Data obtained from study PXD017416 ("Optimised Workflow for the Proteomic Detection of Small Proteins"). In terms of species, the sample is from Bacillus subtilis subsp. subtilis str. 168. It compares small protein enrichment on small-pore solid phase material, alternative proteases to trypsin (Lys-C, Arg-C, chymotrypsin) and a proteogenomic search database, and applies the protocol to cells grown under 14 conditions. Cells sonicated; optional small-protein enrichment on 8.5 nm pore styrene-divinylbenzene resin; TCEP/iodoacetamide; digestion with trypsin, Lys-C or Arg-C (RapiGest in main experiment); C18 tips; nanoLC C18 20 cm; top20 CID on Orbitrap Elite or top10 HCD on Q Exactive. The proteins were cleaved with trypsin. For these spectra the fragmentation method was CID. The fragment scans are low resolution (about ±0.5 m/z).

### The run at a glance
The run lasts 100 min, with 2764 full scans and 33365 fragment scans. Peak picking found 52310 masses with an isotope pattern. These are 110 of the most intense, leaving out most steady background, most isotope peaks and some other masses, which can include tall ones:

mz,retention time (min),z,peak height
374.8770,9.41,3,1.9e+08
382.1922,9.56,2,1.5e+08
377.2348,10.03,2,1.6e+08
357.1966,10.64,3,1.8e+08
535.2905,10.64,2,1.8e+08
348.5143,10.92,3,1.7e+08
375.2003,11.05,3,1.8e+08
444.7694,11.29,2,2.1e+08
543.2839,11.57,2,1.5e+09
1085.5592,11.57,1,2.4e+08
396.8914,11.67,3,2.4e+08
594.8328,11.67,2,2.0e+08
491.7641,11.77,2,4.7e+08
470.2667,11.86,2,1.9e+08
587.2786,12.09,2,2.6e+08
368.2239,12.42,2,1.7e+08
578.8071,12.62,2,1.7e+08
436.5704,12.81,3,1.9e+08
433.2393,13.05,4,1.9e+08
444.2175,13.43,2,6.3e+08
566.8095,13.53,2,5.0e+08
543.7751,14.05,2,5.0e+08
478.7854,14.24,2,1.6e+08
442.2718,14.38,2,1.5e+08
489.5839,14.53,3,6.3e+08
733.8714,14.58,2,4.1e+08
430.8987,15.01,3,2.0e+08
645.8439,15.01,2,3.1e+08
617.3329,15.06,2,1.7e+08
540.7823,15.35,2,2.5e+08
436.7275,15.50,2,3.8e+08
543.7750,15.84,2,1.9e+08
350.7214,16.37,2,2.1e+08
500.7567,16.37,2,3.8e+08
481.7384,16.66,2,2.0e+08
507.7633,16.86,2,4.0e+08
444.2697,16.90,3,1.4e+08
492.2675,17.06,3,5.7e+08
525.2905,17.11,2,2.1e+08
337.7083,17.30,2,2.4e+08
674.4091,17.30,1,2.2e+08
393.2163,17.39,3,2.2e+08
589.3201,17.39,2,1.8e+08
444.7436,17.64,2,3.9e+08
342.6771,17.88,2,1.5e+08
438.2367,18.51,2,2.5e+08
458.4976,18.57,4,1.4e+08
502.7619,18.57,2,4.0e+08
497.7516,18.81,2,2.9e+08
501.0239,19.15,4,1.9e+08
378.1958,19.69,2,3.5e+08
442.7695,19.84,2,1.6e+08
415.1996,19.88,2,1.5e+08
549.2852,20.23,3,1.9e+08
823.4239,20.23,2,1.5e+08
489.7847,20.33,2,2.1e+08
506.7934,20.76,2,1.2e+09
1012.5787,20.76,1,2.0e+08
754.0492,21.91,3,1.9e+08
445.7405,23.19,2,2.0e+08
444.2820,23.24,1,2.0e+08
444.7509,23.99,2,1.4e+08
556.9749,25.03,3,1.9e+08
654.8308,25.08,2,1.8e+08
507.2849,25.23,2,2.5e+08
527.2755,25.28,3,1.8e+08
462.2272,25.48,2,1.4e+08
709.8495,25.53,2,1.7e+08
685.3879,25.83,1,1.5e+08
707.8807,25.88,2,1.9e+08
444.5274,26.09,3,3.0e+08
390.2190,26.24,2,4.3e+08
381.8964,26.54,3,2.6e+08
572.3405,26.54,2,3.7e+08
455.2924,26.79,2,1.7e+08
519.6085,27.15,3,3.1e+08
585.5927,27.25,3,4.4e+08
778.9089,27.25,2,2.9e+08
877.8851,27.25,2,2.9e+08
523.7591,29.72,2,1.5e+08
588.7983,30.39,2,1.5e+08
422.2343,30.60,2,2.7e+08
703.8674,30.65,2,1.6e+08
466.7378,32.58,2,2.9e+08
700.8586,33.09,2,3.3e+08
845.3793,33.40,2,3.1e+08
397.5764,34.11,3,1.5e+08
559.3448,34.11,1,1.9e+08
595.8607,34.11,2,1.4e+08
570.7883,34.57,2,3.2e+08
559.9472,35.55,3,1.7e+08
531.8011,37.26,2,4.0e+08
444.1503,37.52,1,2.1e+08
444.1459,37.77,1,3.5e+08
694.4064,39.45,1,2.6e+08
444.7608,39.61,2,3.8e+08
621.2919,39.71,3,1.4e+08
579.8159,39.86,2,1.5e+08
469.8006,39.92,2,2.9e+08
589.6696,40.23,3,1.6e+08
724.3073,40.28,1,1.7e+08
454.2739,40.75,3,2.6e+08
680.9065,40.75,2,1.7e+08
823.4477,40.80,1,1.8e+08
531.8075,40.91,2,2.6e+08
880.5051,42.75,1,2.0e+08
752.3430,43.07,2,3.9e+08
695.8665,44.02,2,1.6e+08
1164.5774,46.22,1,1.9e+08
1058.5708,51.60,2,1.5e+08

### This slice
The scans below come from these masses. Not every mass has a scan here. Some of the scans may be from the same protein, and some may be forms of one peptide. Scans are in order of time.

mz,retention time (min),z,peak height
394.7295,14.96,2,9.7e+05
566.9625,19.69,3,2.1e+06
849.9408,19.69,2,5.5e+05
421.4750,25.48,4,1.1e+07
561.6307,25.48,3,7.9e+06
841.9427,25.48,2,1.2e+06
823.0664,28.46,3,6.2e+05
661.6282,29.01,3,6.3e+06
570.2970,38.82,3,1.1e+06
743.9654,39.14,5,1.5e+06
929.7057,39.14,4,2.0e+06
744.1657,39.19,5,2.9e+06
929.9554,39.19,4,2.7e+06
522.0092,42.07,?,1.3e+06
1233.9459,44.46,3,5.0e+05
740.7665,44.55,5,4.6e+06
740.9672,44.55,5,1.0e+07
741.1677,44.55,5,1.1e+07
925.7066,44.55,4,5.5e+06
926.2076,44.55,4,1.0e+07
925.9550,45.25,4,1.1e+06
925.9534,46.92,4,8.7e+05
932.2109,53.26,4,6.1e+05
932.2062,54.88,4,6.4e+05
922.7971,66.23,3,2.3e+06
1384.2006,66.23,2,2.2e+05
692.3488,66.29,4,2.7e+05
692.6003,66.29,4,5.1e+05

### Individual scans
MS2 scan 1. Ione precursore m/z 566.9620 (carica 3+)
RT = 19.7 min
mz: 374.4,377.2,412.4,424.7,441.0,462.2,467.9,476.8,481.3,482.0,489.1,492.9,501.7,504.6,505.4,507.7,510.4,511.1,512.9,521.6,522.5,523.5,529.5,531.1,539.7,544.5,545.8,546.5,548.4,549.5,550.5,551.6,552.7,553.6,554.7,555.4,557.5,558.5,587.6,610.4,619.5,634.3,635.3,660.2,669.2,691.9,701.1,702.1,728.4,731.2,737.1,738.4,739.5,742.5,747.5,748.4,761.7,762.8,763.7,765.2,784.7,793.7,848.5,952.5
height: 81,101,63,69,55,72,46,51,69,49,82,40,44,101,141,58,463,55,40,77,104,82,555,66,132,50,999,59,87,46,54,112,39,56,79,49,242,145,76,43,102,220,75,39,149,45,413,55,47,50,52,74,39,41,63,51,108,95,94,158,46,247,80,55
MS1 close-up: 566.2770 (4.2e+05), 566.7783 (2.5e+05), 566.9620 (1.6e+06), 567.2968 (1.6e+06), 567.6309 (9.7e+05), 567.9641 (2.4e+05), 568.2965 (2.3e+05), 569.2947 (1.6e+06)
Putative peptide: IGKYM(ox)ELTIEKSDR
Est. probability: 0.99
Lower-ranked matches: none found
Explained peaks:
mz,ion
374.4,y(6) 2+
377.2,y(3)
505.4,y(4)
510.4,y(12) 3+
529.5,y(13) 3+
545.8,y(9) 2+
619.5,y(10) 2+
634.3,y(5)
635.3,y(5) 13C
701.1,y(11) 2+
738.4,b(6)
739.5,b(6) 13C
747.5,y(6)
765.2,y(12) 2+
793.7,y(13) 2+
848.5,y(7)
952.5,b(8)

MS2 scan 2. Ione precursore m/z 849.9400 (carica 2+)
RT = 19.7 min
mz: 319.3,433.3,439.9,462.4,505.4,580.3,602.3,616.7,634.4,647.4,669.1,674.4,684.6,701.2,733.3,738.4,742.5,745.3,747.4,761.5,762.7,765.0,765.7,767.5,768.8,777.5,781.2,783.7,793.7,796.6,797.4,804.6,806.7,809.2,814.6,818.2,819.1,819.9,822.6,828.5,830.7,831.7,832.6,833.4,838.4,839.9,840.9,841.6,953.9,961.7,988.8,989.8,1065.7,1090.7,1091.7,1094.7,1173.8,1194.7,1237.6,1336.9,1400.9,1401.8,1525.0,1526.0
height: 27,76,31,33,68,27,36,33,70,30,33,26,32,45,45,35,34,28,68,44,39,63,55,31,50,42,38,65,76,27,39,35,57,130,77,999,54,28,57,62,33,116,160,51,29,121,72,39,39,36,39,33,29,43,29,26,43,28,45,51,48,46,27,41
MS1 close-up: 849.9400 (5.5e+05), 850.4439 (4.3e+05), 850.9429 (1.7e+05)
Same neutral mass as scan 1, at another charge and at about the same time. The peaks in common include scan 1's b(6), y(4), y(5), y(6) and y(12) 2+.
Putative peptide: IGKYM(ox)ELTIEKSDR
Est. probability: 0.99
Lower-ranked matches: none found
Explained peaks:
mz,ion
462.4,b(4)
505.4,y(4)
634.4,y(5)
738.4,b(6)
747.4,y(6)
765.0,y(12) 2+
830.7,y(7)-H2O
831.7,y(7)-NH3
961.7,y(8)
1065.7,b(9)
1090.7,y(9)
1091.7,y(9) 13C
1194.7,b(10)
1237.6,y(10)
1400.9,y(11)
1401.8,y(11) 13C
1525.0,b(13)

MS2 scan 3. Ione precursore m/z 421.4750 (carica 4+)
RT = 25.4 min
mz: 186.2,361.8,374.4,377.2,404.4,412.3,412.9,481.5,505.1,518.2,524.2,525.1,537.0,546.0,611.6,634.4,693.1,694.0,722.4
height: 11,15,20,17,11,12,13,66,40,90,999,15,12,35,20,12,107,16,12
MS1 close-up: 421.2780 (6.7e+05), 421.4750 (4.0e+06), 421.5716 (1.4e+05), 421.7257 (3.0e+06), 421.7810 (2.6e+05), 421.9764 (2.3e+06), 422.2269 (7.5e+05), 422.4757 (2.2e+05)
Against scan 1, this peptide measures about 15.99 Da lighter. Shared peaks include scan 1's y(6) 2+ and y(9) 2+. Shifted by that mass, divided by the ion's charge: scan 1's y(11) 2+ to 693.1, y(13) 3+ to 524.2.
Putative peptide: IGKYMELTIEKSDR
Est. probability: 0.99
Lower-ranked matches: none found
Explained peaks:
mz,ion
374.4,y(6) 2+
481.5,y(8) 2+
518.2,y(13)-H2O 3+
524.2,y(13) 3+
546.0,y(9) 2+
693.1,y(11) 2+

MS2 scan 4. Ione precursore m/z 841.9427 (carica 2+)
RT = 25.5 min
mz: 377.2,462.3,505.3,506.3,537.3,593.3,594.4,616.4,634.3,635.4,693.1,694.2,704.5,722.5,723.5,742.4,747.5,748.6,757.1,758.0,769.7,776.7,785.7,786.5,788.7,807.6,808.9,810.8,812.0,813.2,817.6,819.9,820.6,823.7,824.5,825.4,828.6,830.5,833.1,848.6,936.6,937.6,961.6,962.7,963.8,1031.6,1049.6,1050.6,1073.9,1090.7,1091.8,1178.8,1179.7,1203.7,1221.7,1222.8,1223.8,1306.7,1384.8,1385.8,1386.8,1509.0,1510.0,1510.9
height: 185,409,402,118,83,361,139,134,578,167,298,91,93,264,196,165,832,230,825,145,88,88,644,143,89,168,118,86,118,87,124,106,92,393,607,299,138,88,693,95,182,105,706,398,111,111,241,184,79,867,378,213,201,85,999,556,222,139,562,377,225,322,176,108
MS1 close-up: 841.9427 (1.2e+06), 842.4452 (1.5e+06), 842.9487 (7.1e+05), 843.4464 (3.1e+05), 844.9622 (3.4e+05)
Against scan 1, this peptide measures about 15.99 Da lighter. Recurring here: that scan's y(3), y(4), y(5), y(6) and y(7). Shifted by that mass, divided by the ion's charge: that scan's b(6) to 722.5, b(8) to 936.6, y(11) 2+ to 693.1, y(12) 2+ to 757.1, y(13) 2+ to 785.7.
Putative peptide: IGKYMELTIEKSDR
Est. probability: 0.99
Lower-ranked matches: none found
Explained peaks:
mz,ion
377.2,y(3)
462.3,b(4)
505.3,y(4)
506.3,y(4) 13C
593.3,b(5)
594.4,b(5) 13C
616.4,y(5)-H2O
634.3,y(5)
635.4,y(5) 13C
693.1,y(11) 2+
704.5,b(6)-H2O
722.5,b(6)
747.5,y(6)
748.6,y(6) 13C
757.1,y(12) 2+
785.7,y(13) 2+
817.6,b(7)-H2O
830.5,y(7)-H2O
833.1,p-H2O 2+
848.6,y(7)
936.6,b(8)
937.6,b(8) 13C
961.6,y(8)
962.7,y(8) 13C
1031.6,b(9)-H2O
1049.6,b(9)
1050.6,b(9) 13C
1073.9,y(9)-NH3
1090.7,y(9)
1091.8,y(9) 13C
1178.8,b(10)
1221.7,y(10)
1222.8,y(10) 13C
1306.7,b(11)
1384.8,y(11)
1385.8,y(11) 13C

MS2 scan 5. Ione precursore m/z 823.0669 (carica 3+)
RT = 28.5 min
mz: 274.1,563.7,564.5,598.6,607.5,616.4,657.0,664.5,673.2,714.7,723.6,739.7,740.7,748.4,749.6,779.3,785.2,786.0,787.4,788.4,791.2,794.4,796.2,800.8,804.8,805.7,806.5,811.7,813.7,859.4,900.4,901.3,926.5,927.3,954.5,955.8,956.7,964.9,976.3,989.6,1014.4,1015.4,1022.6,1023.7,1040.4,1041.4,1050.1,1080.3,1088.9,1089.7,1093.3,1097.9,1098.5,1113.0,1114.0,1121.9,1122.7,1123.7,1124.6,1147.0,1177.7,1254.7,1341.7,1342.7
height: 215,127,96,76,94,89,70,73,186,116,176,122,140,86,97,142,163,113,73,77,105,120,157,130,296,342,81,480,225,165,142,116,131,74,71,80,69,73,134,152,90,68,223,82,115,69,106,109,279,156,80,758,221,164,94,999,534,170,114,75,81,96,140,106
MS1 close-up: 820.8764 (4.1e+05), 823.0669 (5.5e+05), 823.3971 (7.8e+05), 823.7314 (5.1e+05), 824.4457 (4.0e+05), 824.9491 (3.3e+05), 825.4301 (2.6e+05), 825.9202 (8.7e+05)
Putative peptide: PQGSAVQHALHSMTYNEVQDVR
Est. probability: 0.99
Lower-ranked matches: none found
Explained peaks:
mz,ion
274.1,y(2)
563.7,b(11) 2+
607.5,b(12) 2+
616.4,y(5)
673.2,b(13) 2+
714.7,b(14)-H2O 2+
723.6,b(14) 2+
748.4,y(20) 3+
788.4,b(8)-NH3
796.2,b(15)-H2O 2+ or y(13) 2+
859.4,y(7) or b(9)-NH3
900.4,y(15) 2+
926.5,b(17) 2+
964.9,y(16) 2+
976.3,b(18) 2+
989.6,b(10)
1014.4,y(17) 2+
1022.6,y(8)
1023.7,y(8) 13C
1093.3,y(19) 2+
1097.9,b(20) 2+
1121.9,y(20) 2+
1123.7,y(9)
1124.6,y(9) 13C
1147.0,b(21) 2+
1254.7,y(10)
1341.7,y(11)
1342.7,y(11) 13C

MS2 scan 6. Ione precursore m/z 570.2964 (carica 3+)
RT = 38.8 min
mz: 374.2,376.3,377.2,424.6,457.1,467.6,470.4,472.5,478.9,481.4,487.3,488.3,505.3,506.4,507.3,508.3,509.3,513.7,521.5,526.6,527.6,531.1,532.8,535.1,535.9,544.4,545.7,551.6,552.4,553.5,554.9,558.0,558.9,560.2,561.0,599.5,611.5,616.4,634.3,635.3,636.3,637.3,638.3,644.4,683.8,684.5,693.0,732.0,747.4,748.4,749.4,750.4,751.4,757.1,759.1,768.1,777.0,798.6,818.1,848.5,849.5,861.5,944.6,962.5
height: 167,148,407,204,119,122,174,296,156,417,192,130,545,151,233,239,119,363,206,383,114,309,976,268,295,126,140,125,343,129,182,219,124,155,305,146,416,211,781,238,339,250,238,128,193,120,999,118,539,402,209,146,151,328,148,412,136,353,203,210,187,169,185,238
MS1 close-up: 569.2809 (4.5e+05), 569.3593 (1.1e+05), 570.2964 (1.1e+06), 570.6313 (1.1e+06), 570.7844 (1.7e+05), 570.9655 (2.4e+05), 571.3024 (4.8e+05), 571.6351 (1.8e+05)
Compared with scan 4, the neutral mass is about 26.00 Da heavier. Shared peaks include that scan's y(3), y(4), y(5), y(6), y(7), y(11) 2+ and y(12) 2+. Moved by the same mass: that scan's b(8) to 962.5.
Putative peptide: (+26)-IGKYMELTIEKSDR
Est. probability: 0.55
Lower-ranked matches: other (0.45)
Explained peaks:
mz,ion
377.2,y(3)
481.4,y(8) 2+
487.3,y(4)-H2O
505.3,y(4)
506.4,y(4) 13C
611.5,y(10) 2+
616.4,y(5)-H2O
634.3,y(5)
635.3,y(5) 13C
693.0,y(11) 2+
747.4,y(6)
757.1,y(12) 2+
768.1,b(13) 2+
848.5,y(7)
861.5,b(7)
962.5,b(8)

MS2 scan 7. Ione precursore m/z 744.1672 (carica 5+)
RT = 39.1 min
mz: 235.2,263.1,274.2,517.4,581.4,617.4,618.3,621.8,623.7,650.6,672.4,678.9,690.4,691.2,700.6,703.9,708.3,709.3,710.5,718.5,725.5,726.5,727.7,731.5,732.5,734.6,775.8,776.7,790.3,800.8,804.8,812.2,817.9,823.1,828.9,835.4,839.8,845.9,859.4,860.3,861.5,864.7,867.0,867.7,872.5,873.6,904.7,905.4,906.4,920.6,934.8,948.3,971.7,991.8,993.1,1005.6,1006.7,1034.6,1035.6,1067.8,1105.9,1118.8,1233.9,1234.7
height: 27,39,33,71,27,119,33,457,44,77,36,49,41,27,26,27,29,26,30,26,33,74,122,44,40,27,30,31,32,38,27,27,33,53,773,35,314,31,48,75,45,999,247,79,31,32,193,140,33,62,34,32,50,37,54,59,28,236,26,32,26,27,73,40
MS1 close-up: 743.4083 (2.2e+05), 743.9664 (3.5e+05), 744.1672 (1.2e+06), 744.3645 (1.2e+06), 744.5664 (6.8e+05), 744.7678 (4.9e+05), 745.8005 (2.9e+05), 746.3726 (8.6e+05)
Putative peptide: VYVSLKESVLDPQGSAVQHALHSM(ox)TYNEVQDVR as its M+1 isotope
Est. probability: 0.60
Lower-ranked matches: VYVSLKESVLDPQGSAVQHALHSM(ox)TYN(deam)EVQDVR (0.10); VYVSLKESVLDPQGSAVQ(deam)HALHSM(ox)TYNEVQDVR (0.10); VYVSLKESVLDPQ(deam)GSAVQHALHSM(ox)TYNEVQDVR (0.10)
Explained peaks (first sequence):
mz,ion
235.2,a(2)
263.1,b(2)
274.2,y(2)
517.4,y(4)
617.4,b(11) 2+
690.4,b(6)
828.9,y(22) 3+ or b(16)-H2O 2+
839.8,y(14) 2+
859.4,y(7)
867.0,y(23) 3+
904.7,y(24) 3+
1005.6,b(9)
1006.7,b(9) 13C
1034.6,b(28) 3+
1118.8,b(10)

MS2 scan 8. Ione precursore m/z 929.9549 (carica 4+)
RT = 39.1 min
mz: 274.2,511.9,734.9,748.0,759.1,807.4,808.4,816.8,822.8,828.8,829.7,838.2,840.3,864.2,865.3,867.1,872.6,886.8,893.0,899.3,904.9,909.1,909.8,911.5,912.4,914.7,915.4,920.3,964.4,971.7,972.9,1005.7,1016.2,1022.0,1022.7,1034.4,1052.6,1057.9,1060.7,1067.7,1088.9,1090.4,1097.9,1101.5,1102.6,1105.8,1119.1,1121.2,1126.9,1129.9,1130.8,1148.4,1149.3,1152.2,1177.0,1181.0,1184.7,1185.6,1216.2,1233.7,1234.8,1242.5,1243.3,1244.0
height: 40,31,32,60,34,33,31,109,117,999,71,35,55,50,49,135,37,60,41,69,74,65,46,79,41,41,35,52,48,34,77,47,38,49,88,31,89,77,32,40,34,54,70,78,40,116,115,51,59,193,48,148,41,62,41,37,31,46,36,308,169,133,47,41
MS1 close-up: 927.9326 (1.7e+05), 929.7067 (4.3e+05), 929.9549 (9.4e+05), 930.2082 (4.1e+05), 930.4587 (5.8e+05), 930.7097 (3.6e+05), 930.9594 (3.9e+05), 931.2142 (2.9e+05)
Putative peptide: VYVSLKESVLDPQGSAVQHALHSM(ox)TYNEVQ(deam)DVR
Est. probability: 0.35
Lower-ranked matches: VYVSLKESVLDPQGSAVQHALHSM(ox)TYN(deam)EVQDVR (0.30); VYVSLKESVLDPQGSAVQ(deam)HALHSM(ox)TYNEVQDVR (0.15); other (0.20)
Explained peaks (first sequence):
mz,ion
274.2,y(2)
822.8,y(22)-H2O 3+
828.8,y(22) 3+ or b(16)-H2O 2+
867.1,y(23) 3+
1022.7,y(17) 2+
1052.6,y(28) 3+
1129.9,y(20) 2+
1233.7,b(11)
1234.8,b(11) 13C
1242.5,y(22) 2+

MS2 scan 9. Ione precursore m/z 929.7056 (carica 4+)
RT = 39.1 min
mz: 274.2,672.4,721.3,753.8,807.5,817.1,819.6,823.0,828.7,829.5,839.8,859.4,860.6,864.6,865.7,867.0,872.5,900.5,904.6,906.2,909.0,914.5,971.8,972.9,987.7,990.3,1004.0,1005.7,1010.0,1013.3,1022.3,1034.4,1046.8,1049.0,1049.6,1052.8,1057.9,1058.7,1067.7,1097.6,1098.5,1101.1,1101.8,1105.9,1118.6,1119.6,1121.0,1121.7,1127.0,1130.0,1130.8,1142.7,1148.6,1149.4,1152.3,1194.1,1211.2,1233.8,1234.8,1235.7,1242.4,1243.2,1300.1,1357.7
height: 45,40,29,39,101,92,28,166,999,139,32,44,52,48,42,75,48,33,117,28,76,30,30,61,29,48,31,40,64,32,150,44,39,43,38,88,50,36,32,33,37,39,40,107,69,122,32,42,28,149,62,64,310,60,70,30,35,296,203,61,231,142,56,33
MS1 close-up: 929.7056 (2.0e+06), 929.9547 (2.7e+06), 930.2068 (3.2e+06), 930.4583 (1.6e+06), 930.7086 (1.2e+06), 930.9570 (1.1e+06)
Putative peptide: VYVSLKESVLDPQGSAVQHALHSM(ox)TYNEVQDVR
Est. probability: 0.98
Lower-ranked matches: none found
Explained peaks:
mz,ion
274.2,y(2)
672.4,b(6)-H2O
828.7,y(22) 3+ or b(16)-H2O 2+
859.4,y(7)
904.6,y(24) 3+
1022.3,y(8)
1101.1,y(19) 2+
1118.6,b(10)
1130.0,y(20) 2+
1148.6,b(31) 3+
1233.8,b(11) or y(22)-NH3 2+
1242.4,y(22) 2+
1357.7,y(11)

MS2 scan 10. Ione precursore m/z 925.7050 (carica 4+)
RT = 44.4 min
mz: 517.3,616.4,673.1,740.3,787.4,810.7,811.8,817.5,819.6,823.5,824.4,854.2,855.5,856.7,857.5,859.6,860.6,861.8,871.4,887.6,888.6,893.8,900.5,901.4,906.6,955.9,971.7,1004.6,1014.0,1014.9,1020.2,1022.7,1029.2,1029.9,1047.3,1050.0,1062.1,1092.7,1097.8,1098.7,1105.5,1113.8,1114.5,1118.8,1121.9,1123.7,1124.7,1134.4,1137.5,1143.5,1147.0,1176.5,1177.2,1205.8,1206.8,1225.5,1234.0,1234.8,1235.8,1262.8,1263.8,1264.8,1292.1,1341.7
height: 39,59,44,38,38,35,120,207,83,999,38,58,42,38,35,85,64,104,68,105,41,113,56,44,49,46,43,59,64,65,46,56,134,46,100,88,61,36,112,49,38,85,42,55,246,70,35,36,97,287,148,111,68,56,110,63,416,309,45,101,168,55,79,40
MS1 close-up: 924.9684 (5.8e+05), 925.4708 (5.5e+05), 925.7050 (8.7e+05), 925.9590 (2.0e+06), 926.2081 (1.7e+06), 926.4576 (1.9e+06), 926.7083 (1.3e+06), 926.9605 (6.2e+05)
Relative to scan 9, the neutral mass is about 16.00 Da lighter. Recurring here: that scan's b(10), y(7) and y(8). Shifted by that mass, divided by the ion's charge: that scan's y(11) to 1341.7, y(20) 2+ to 1121.9.
Putative peptide: VYVSLKESVLDPQGSAVQHALHSMTYNEVQDVR
Est. probability: 0.99
Lower-ranked matches: none found
Explained peaks:
mz,ion
517.3,y(4)
616.4,y(5)
819.6,b(7)
823.5,y(22) 3+
859.6,y(7)
861.8,y(23) 3+
893.8,b(25) 3+ or y(24)-NH3 3+
906.6,b(8)
1022.7,y(8)
1029.2,b(28) 3+
1047.3,y(28) 3+
1050.0,y(18) 2+
1113.8,y(30) 3+
1118.8,b(10)
1121.9,y(20) 2+
1123.7,y(9)
1124.7,y(9) 13C
1147.0,y(31) 3+
1234.0,b(11) or y(22) 2+
1341.7,y(11)

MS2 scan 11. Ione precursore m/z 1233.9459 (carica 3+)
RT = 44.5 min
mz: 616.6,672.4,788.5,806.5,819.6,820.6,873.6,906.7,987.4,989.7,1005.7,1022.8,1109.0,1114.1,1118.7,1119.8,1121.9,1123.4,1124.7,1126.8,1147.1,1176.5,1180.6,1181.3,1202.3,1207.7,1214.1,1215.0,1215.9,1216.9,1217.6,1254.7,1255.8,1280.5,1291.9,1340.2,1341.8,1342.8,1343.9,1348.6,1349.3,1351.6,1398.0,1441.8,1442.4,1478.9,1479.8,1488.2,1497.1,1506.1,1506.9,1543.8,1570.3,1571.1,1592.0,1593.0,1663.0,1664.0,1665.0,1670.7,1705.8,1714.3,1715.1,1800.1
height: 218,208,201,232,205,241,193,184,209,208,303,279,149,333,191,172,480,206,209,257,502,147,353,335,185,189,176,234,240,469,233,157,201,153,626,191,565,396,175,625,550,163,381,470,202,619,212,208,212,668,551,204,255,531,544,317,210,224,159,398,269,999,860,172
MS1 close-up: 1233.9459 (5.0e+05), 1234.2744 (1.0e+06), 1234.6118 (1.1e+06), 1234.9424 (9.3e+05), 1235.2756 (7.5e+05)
Same neutral mass as scan 10, in a different charge state and at about the same time. Recurring here: that scan's b(7), b(8), b(10), y(5), y(8), y(11) and y(20) 2+.
Putative peptide: VYVSLKESVLDPQGSAVQHALHSMTYNEVQDVR
Est. probability: 0.99
Lower-ranked matches: none found
Explained peaks:
mz,ion
616.6,y(5)
819.6,b(7)
906.7,b(8)
1005.7,b(9)
1022.8,y(8)
1118.7,b(10)
1121.9,y(20) 2+
1180.6,b(22) 2+
1215.0,b(23)-H2O 2+
1254.7,y(10)
1280.5,b(24)-H2O 2+
1291.9,y(23) 2+
1341.8,y(11)
1342.8,y(11) 13C
1348.6,y(24) 2+
1398.0,y(25) 2+
1478.9,y(12)
1479.8,y(12) 13C
1506.1,y(27) 2+
1592.0,y(13)
1593.0,y(13) 13C
1663.0,y(14)
1664.0,y(14) 13C
1714.3,b(31) 2+
1800.1,y(15)

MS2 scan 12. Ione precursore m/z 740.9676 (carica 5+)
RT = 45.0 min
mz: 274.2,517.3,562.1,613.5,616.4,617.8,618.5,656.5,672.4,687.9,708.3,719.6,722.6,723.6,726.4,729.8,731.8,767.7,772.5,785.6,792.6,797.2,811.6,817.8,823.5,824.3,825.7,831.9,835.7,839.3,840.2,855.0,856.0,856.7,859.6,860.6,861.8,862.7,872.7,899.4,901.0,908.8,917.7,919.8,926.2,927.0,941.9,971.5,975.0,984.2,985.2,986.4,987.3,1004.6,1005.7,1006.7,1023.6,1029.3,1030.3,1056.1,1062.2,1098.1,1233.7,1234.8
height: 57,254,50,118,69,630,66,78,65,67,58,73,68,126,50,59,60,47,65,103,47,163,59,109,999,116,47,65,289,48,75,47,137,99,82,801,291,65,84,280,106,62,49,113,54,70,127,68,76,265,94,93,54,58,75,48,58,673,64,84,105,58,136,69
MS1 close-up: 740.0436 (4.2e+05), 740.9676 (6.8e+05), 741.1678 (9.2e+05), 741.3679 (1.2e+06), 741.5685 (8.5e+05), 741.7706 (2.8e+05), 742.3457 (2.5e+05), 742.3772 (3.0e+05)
Relative to scan 10, this peptide measures about 1.01 Da heavier. Recurring here: that scan's b(28) 3+, y(4), y(5) and y(22) 3+.
Putative peptide: VYVSLKESVLDPQGSAVQHALHSMTYN(deam)EVQDVR
Est. probability: 0.65
Lower-ranked matches: VYVSLKESVLDPQGSAVQHALHSMTYNEVQDVR as its M+1 isotope (0.10); other (0.25)
Explained peaks (first sequence):
mz,ion
274.2,y(2)
517.3,y(4)
616.4,y(5)
617.8,b(11) 2+
797.2,y(13) 2+
823.5,y(22) 3+
860.6,y(7)
901.0,y(15) 2+
1023.6,y(8)
1029.3,b(28) 3+
1233.7,b(11)

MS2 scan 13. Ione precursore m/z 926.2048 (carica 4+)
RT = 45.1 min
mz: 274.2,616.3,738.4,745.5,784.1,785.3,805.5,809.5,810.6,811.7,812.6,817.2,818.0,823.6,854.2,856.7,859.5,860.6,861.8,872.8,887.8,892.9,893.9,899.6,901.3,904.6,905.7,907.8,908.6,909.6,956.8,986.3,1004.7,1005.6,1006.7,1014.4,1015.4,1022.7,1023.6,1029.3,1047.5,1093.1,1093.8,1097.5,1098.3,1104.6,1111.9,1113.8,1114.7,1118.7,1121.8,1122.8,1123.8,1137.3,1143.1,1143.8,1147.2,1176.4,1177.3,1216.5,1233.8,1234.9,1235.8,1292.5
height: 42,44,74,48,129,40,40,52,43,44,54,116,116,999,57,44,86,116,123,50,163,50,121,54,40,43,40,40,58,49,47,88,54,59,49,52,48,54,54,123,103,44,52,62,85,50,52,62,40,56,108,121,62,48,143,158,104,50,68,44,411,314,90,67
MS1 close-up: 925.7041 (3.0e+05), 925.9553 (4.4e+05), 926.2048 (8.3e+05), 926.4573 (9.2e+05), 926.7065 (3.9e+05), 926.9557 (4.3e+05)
Putative peptide: VYVSLKESVLDPQGSAVQHALHSMTYN(deam)EVQDVR as its M+1 isotope
Est. probability: 0.20
Lower-ranked matches: VYVSLKESVLDPQ(deam)GSAVQHALHSMTYN(deam)EVQDVR (0.20); VYVSLKESVLDPQ(deam)GSAVQ(deam)HALHSMTYNEVQDVR (0.15); VYVSLKESVLDPQGSAVQ(deam)HALHSMTYN(deam)EVQDVR (0.10); other (0.35)
Explained peaks (first sequence):
mz,ion
274.2,y(2)
616.3,y(5)
745.5,y(6)
823.6,y(22) 3+
860.6,y(7)
861.8,y(23) 3+
986.3,b(27) 3+
1014.4,y(17) 2+
1023.6,y(8)
1029.3,b(28) 3+
1047.5,y(28) 3+
1111.9,b(21) 2+
1118.7,b(10)
1121.8,y(20) 2+
1147.2,y(31) 3+
1233.8,b(11)

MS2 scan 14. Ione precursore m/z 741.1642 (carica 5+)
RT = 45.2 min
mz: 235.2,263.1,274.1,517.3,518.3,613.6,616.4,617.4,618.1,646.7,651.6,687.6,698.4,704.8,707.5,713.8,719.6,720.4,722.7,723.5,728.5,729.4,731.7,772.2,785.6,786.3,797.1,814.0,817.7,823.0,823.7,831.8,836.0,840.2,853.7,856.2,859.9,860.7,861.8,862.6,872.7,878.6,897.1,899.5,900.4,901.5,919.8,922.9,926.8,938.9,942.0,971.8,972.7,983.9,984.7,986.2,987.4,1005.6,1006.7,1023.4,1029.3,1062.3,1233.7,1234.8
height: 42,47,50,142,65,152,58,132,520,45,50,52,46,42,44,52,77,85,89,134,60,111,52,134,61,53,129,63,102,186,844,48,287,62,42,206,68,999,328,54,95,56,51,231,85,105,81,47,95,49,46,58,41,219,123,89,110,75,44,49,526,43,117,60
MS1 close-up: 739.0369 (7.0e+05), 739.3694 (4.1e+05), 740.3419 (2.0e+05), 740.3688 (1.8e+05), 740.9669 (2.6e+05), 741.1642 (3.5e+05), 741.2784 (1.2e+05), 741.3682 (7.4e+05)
Putative peptide: VYVSLKESVLDPQGSAVQHALHSMTYN(deam)EVQDVR as its M+1 isotope
Est. probability: 0.55
Lower-ranked matches: VYVSLKESVLDPQGSAVQ(deam)HALHSMTYN(deam)EVQDVR (0.10); VYVSLKESVLDPQ(deam)GSAVQHALHSMTYN(deam)EVQDVR (0.05); other (0.30)
Explained peaks (first sequence):
mz,ion
235.2,a(2)
263.1,b(2)
274.1,y(2)
517.3,y(4)
518.3,y(4) 13C
616.4,y(5)
617.4,b(11) 2+
797.1,y(13) 2+
823.7,y(22) 3+
860.7,y(7)
861.8,y(7) 13C
899.5,y(24) 3+
1023.4,y(8)
1029.3,b(28) 3+
1233.7,b(11)

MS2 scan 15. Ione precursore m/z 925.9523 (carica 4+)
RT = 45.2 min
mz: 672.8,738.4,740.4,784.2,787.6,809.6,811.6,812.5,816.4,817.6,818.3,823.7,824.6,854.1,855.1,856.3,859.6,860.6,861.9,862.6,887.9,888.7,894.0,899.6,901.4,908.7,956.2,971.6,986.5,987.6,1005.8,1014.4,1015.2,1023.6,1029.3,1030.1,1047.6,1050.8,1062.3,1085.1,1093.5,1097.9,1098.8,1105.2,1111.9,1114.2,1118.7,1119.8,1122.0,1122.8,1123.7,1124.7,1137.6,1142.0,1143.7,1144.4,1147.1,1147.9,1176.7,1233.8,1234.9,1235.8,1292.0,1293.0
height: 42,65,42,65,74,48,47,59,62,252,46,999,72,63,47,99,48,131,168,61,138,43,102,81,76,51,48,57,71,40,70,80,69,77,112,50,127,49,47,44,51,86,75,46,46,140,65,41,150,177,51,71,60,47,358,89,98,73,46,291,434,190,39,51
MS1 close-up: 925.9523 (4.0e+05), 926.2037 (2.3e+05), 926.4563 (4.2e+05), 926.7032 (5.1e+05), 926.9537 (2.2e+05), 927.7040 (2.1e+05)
Against scan 10, this peptide measures about 0.99 Da heavier. The peaks in common include that scan's b(10), b(28) 3+, y(20) 2+, y(22) 3+, y(23) 3+, y(28) 3+, y(30) 3+ and y(31) 3+.
Putative peptide: VYVSLKESVLDPQGSAVQHALHSMTYNEVQ(deam)DVR
Est. probability: 0.50
Lower-ranked matches: VYVSLKESVLDPQGSAVQHALHSMTYN(deam)EVQDVR (0.40)
Explained peaks (first sequence):
mz,ion
823.7,y(22) 3+
860.6,y(7)
861.9,y(23) 3+
899.6,y(24) 3+
1023.6,y(8)
1029.3,b(28) 3+
1047.6,y(28) 3+
1114.2,y(30) 3+
1118.7,b(10)
1119.8,b(10) 13C
1122.0,y(20) 2+
1124.7,y(9)
1143.7,b(31) 3+
1147.1,y(31) 3+
1233.8,b(11)
1234.9,y(22) 2+

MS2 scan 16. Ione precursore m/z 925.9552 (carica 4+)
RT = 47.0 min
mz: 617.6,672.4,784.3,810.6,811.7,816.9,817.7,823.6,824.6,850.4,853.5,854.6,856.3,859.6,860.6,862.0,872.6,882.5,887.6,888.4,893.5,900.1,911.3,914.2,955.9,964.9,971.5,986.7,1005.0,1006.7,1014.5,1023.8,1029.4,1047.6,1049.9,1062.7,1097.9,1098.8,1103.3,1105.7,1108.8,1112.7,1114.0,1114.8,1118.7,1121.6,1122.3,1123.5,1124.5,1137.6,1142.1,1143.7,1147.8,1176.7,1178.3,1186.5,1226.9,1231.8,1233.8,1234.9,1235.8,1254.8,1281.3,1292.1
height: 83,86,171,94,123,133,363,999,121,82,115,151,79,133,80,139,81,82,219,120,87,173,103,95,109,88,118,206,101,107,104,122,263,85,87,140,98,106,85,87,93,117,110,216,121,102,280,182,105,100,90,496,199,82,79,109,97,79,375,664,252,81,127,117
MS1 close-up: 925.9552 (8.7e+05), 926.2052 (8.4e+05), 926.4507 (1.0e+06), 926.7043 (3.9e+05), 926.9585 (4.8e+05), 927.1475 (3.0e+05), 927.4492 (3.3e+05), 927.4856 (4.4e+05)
Putative peptide: VYVSLKESVLDPQGSAVQ(deam)HALHSMTYNEVQDVR
Est. probability: 0.50
Lower-ranked matches: VYVSLKESVLDPQGSAVQHALHSMTYNEVQ(deam)DVR (0.20); VYVSLKESVLDPQ(deam)GSAVQHALHSMTYNEVQDVR (0.10); VYVSLKESVLDPQGSAVQHALHSMTYN(deam)EVQDVR (0.10)
Explained peaks (first sequence):
mz,ion
617.6,b(11) 2+
823.6,y(22) 3+
859.6,y(7)
860.6,y(7) 13C
964.9,y(16) 2+
1014.5,y(17) 2+
1118.7,b(10)
1122.3,y(20) 2+
1143.7,b(31) 3+
1233.8,b(11)
1234.9,y(22) 2+
1254.8,y(10)
1292.1,y(23) 2+

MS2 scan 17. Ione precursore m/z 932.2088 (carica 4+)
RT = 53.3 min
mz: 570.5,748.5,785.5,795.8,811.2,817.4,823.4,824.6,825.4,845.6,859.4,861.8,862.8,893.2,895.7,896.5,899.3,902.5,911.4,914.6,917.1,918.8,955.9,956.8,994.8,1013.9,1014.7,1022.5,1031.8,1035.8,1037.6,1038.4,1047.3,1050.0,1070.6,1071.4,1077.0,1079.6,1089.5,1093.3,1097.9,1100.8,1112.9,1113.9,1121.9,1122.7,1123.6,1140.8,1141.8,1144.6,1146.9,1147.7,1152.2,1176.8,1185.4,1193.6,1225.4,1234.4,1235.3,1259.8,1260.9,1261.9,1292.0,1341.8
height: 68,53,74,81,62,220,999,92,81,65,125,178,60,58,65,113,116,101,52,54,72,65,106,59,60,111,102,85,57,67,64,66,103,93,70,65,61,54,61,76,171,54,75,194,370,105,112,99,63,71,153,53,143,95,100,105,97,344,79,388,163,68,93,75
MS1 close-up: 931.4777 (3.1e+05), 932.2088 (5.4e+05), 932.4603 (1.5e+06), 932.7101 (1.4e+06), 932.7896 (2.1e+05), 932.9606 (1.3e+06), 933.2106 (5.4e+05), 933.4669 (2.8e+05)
Relative to scan 11, the neutral mass is about 25.99 Da heavier. Shared peaks include scan 11's y(8), y(11), y(20) 2+ and y(23) 2+. Shifted by that mass, divided by the ion's charge: that scan's b(7) to 845.6, b(9) to 1031.8, b(10) to 1144.6, b(22) 2+ to 1193.6.
Putative peptide: (+26)-VYVSLKESVLDPQGSAVQHALHSMTYNEVQDVR
Est. probability: 0.70
Lower-ranked matches: other (0.30)
Explained peaks:
mz,ion
570.5,b(5)-H2O
823.4,y(22) 3+
845.6,b(7)
859.4,y(7)
861.8,y(23) 3+
899.3,y(24) 3+
902.5,b(25) 3+
914.6,b(8)-H2O
1022.5,y(8)
1031.8,b(9)
1093.3,y(19) 2+
1113.9,y(30) 3+
1121.9,y(20) 2+
1123.6,y(9)
1144.6,b(10)
1146.9,y(31) 3+
1176.8,y(21)-H2O 2+
1193.6,b(22) 2+
1234.4,y(22) 2+
1259.8,b(11)
1260.9,b(11) 13C
1292.0,y(23) 2+
1341.8,y(11)

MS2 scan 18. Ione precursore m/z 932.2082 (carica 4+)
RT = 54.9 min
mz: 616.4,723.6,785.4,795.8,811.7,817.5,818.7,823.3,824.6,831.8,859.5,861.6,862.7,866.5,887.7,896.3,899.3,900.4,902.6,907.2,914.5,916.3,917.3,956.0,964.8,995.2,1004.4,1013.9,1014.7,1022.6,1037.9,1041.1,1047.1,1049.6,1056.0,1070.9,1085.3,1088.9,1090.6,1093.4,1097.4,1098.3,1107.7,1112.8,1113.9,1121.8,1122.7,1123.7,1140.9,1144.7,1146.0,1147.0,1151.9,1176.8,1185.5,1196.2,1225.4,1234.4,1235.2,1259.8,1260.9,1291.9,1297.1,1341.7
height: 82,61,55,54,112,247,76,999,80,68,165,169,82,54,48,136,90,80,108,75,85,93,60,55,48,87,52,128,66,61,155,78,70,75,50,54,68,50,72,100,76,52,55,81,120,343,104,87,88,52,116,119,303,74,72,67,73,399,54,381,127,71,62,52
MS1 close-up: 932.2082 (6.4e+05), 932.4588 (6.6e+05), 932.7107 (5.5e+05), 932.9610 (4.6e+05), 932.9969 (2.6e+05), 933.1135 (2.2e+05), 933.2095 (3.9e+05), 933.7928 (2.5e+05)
Against scan 11, this peptide measures about 25.99 Da heavier. Recurring here: scan 11's y(5), y(8), y(11), y(20) 2+ and y(23) 2+. Shifted by that mass: that scan's b(10) to 1144.7.
Putative peptide: (+26)-VYVSLKESVLDPQGSAVQHALHSMTYNEVQDVR
Est. probability: 0.65
Lower-ranked matches: other (0.35)
Explained peaks:
mz,ion
616.4,y(5)
823.3,y(22) 3+
859.5,y(7)
861.6,y(23) 3+
899.3,y(24) 3+
914.5,b(8)-H2O
1022.6,y(8)
1037.9,b(28) 3+
1049.6,y(18) 2+
1093.4,y(19) 2+
1121.8,y(20) 2+
1144.7,b(10)
1147.0,y(31) 3+
1151.9,b(31) 3+
1234.4,y(22) 2+
1259.8,b(11)
1260.9,b(11) 13C
1291.9,y(23) 2+
1341.7,y(11)

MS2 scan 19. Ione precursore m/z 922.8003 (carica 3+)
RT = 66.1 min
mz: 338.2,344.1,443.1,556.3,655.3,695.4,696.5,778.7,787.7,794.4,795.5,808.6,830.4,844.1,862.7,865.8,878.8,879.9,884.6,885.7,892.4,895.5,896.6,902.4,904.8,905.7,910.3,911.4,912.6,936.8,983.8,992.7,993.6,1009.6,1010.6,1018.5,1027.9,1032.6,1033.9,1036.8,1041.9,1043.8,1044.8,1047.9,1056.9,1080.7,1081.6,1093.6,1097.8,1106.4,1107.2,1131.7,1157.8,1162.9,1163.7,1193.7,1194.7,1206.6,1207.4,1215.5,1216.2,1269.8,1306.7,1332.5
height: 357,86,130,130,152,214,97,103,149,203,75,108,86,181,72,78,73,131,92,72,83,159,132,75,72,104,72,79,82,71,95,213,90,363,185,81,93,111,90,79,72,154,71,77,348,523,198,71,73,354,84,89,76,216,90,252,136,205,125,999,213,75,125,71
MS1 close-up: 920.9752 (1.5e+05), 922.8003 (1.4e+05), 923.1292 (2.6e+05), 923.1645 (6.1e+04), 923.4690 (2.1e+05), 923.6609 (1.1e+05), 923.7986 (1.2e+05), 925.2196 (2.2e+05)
Putative peptide: DLDVLVKEMC(cam)EKLLANTVIEDYR
Est. probability: 0.99
Lower-ranked matches: none found
Explained peaks:
mz,ion
338.2,y(2)
344.1,b(3)
443.1,b(4)
556.3,b(5)
655.3,b(6)
695.4,y(5)
696.5,y(5) 13C
787.7,b(13) 2+
794.4,y(6)
795.5,y(6) 13C
808.6,y(20) 3+
844.1,b(14) 2+
862.7,y(14) 2+
879.9,b(15) 2+
884.6,y(22) 3+ or a(8)
895.5,y(7)
912.6,b(8)
936.8,b(16) 2+
992.7,y(16) 2+
1009.6,y(8)
1010.6,y(8) 13C
1036.8,b(18) 2+
1056.9,y(17) 2+
1080.7,y(9)
1081.6,y(9) 13C
1106.4,y(18) 2+
1157.8,b(20) 2+
1162.9,y(19) 2+
1193.7,y(10)
1194.7,y(10) 13C
1215.5,b(21) 2+
1269.8,y(21) 2+
1306.7,y(11)

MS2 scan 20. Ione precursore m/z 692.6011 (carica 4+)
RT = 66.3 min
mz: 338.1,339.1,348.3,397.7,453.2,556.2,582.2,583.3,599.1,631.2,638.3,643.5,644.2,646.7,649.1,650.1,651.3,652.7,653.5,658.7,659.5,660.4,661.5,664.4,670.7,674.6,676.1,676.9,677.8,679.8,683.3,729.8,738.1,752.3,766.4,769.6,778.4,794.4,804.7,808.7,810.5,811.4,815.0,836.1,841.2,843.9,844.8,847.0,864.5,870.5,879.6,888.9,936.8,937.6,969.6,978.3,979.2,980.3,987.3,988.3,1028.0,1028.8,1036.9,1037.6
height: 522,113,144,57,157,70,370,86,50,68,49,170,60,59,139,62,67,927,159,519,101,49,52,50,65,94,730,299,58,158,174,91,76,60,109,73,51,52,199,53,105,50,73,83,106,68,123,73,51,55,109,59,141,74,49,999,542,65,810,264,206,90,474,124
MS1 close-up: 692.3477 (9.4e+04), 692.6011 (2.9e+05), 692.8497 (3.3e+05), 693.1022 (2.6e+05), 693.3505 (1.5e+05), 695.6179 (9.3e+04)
Putative peptide: DLDVLVKEMC(cam)EKLLANTVIEDYR as its M+1 isotope
Est. probability: 0.55
Lower-ranked matches: DLDVLVKEMC(cam)EKLLAN(deam)TVIEDYR (0.40)
Explained peaks (first sequence):
mz,ion
338.1,y(2)
348.3,y(5) 2+
453.2,y(3)
556.2,b(5)
582.2,y(4)
583.3,y(4) 13C
658.7,b(17) 3+
794.4,y(6)
843.9,b(14) 2+
879.6,b(15) 2+
936.8,b(16) 2+
987.3,b(17) 2+
1036.9,b(18) 2+

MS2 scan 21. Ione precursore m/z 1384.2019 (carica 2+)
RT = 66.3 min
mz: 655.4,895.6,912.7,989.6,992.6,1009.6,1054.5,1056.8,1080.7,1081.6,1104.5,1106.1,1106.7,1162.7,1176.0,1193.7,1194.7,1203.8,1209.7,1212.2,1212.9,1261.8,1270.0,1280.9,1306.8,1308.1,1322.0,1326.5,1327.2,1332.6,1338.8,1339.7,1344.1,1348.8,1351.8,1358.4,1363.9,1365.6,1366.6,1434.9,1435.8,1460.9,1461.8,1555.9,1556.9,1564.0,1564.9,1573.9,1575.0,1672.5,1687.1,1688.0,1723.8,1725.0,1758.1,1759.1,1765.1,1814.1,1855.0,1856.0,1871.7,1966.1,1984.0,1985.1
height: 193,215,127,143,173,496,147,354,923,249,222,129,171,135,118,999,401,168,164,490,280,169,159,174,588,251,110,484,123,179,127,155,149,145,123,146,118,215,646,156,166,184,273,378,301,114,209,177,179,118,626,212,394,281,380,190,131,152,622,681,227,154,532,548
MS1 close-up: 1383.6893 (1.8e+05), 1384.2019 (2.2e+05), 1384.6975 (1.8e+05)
Putative peptide: DLDVLVKEMC(cam)EKLLANTVIEDYR as its M+1 isotope
Est. probability: 0.99
Lower-ranked matches: none found
Explained peaks:
mz,ion
655.4,b(6)
895.6,b(8)-NH3 or y(7)
912.7,b(8)
992.6,y(8)-NH3 or y(16) 2+
1009.6,y(8)
1056.8,y(17) 2+
1080.7,y(9)
1081.6,y(9) 13C
1106.1,y(18) 2+
1162.7,y(19) 2+
1193.7,y(10)
1194.7,y(10) 13C
1212.2,y(20) 2+
1270.0,y(21) 2+
1306.8,y(11)
1326.5,y(22) 2+
1332.6,b(11)
1434.9,y(12)
1435.8,y(12) 13C
1460.9,b(12)
1555.9,b(13)-H2O
1556.9,b(13)-H2O 13C
1564.0,y(13)
1573.9,b(13)
1575.0,b(13) 13C
1723.8,y(14)
1725.0,y(14) 13C
1758.1,b(15)
1759.1,b(15) 13C
1855.0,y(15)
1856.0,y(15) 13C
1984.0,y(16)
1985.1,y(16) 13C

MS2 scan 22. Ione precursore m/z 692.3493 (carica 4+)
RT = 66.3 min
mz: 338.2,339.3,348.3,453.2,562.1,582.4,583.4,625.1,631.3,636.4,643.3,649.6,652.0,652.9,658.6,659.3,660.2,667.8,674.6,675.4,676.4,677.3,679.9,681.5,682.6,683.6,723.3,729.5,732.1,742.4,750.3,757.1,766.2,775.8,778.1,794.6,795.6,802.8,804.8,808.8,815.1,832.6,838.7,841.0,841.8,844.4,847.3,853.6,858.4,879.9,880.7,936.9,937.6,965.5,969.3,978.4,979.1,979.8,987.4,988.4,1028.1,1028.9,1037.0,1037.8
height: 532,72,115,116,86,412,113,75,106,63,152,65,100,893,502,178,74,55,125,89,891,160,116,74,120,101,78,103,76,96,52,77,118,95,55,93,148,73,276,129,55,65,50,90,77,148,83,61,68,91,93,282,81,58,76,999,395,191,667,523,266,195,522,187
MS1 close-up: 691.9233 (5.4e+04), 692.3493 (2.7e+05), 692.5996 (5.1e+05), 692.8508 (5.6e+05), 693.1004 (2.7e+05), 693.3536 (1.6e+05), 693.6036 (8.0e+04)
The same neutral mass as scan 19, at another charge and at about the same time. Recurring here: scan 19's b(14) 2+, b(15) 2+, b(16) 2+, b(18) 2+, y(2) and y(6).
Putative peptide: DLDVLVKEMC(cam)EKLLANTVIEDYR
Est. probability: 0.99
Lower-ranked matches: none found
Explained peaks:
mz,ion
338.2,y(2)
348.3,y(5) 2+
453.2,y(3)
582.4,y(4)
583.4,y(4) 13C
658.6,b(17) 3+
794.6,y(6)
844.4,b(14) 2+
853.6,y(14)-H2O 2+
879.9,b(15) 2+
936.9,b(16) 2+
987.4,b(17) 2+
1037.0,b(18) 2+

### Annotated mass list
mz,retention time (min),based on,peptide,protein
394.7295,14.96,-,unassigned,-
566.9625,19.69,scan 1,IGKYM(ox)ELTIEKSDR,purS
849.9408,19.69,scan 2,IGKYM(ox)ELTIEKSDR,purS
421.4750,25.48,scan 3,IGKYMELTIEKSDR,purS
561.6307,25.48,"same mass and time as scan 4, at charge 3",IGKYMELTIEKSDR,purS
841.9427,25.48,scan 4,IGKYMELTIEKSDR,purS
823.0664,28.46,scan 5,PQGSAVQHALHSMTYNEVQDVR,purS
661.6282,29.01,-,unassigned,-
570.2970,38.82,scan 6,(+26)-IGKYMELTIEKSDR (uncertain),"purS, if the peptide is right"
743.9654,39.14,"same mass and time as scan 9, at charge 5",VYVSLKESVLDPQGSAVQHALHSM(ox)TYNEVQDVR,purS
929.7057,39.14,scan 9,VYVSLKESVLDPQGSAVQHALHSM(ox)TYNEVQDVR,purS
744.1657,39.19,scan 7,VYVSLKESVLDPQGSAVQHALHSM(ox)TYNEVQDVR as its M+1 isotope (uncertain),purS
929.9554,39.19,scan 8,VYVSLKESVLDPQGSAVQHALHSM(ox)TYNEVQ(deam)DVR (site uncertain),purS
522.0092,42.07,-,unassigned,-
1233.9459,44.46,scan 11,VYVSLKESVLDPQGSAVQHALHSMTYNEVQDVR,purS
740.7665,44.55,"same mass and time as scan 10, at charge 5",VYVSLKESVLDPQGSAVQHALHSMTYNEVQDVR,purS
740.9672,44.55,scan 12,VYVSLKESVLDPQGSAVQHALHSMTYN(deam)EVQDVR (uncertain),"purS, if the peptide is right"
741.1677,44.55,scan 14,VYVSLKESVLDPQGSAVQHALHSMTYN(deam)EVQDVR as its M+1 isotope (uncertain),"purS, if the peptide is right"
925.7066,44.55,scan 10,VYVSLKESVLDPQGSAVQHALHSMTYNEVQDVR,purS
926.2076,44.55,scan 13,VYVSLKESVLDPQGSAVQHALHSMTYN(deam)EVQDVR as its M+1 isotope (only a guess),"purS, if the peptide is right"
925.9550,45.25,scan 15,VYVSLKESVLDPQGSAVQHALHSMTYNEVQ(deam)DVR (site uncertain),purS
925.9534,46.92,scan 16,VYVSLKESVLDPQGSAVQ(deam)HALHSMTYNEVQDVR (site uncertain),purS
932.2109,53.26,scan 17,(+26)-VYVSLKESVLDPQGSAVQHALHSMTYNEVQDVR (uncertain),"purS, if the peptide is right"
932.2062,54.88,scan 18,(+26)-VYVSLKESVLDPQGSAVQHALHSMTYNEVQDVR (uncertain),"purS, if the peptide is right"
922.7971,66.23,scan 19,DLDVLVKEMC(cam)EKLLANTVIEDYR,purS
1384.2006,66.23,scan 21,DLDVLVKEMC(cam)EKLLANTVIEDYR as its M+1 isotope,purS
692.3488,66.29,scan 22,DLDVLVKEMC(cam)EKLLANTVIEDYR,purS
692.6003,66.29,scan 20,DLDVLVKEMC(cam)EKLLANTVIEDYR as its M+1 isotope (uncertain),purS

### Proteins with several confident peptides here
- Scans 1, 2, 3, 4, 5, 7, 8, 9, 10, 11, 15, 16, 19, 20, 21 and 22: 4 peptides of Phosphoribosylformylglycinamidine synthase subunit PurS (purS, P12049). These scans cover residues 6-75 of its 84 residues. Scans 6, 12, 13, 14, 17 and 18 may belong here too.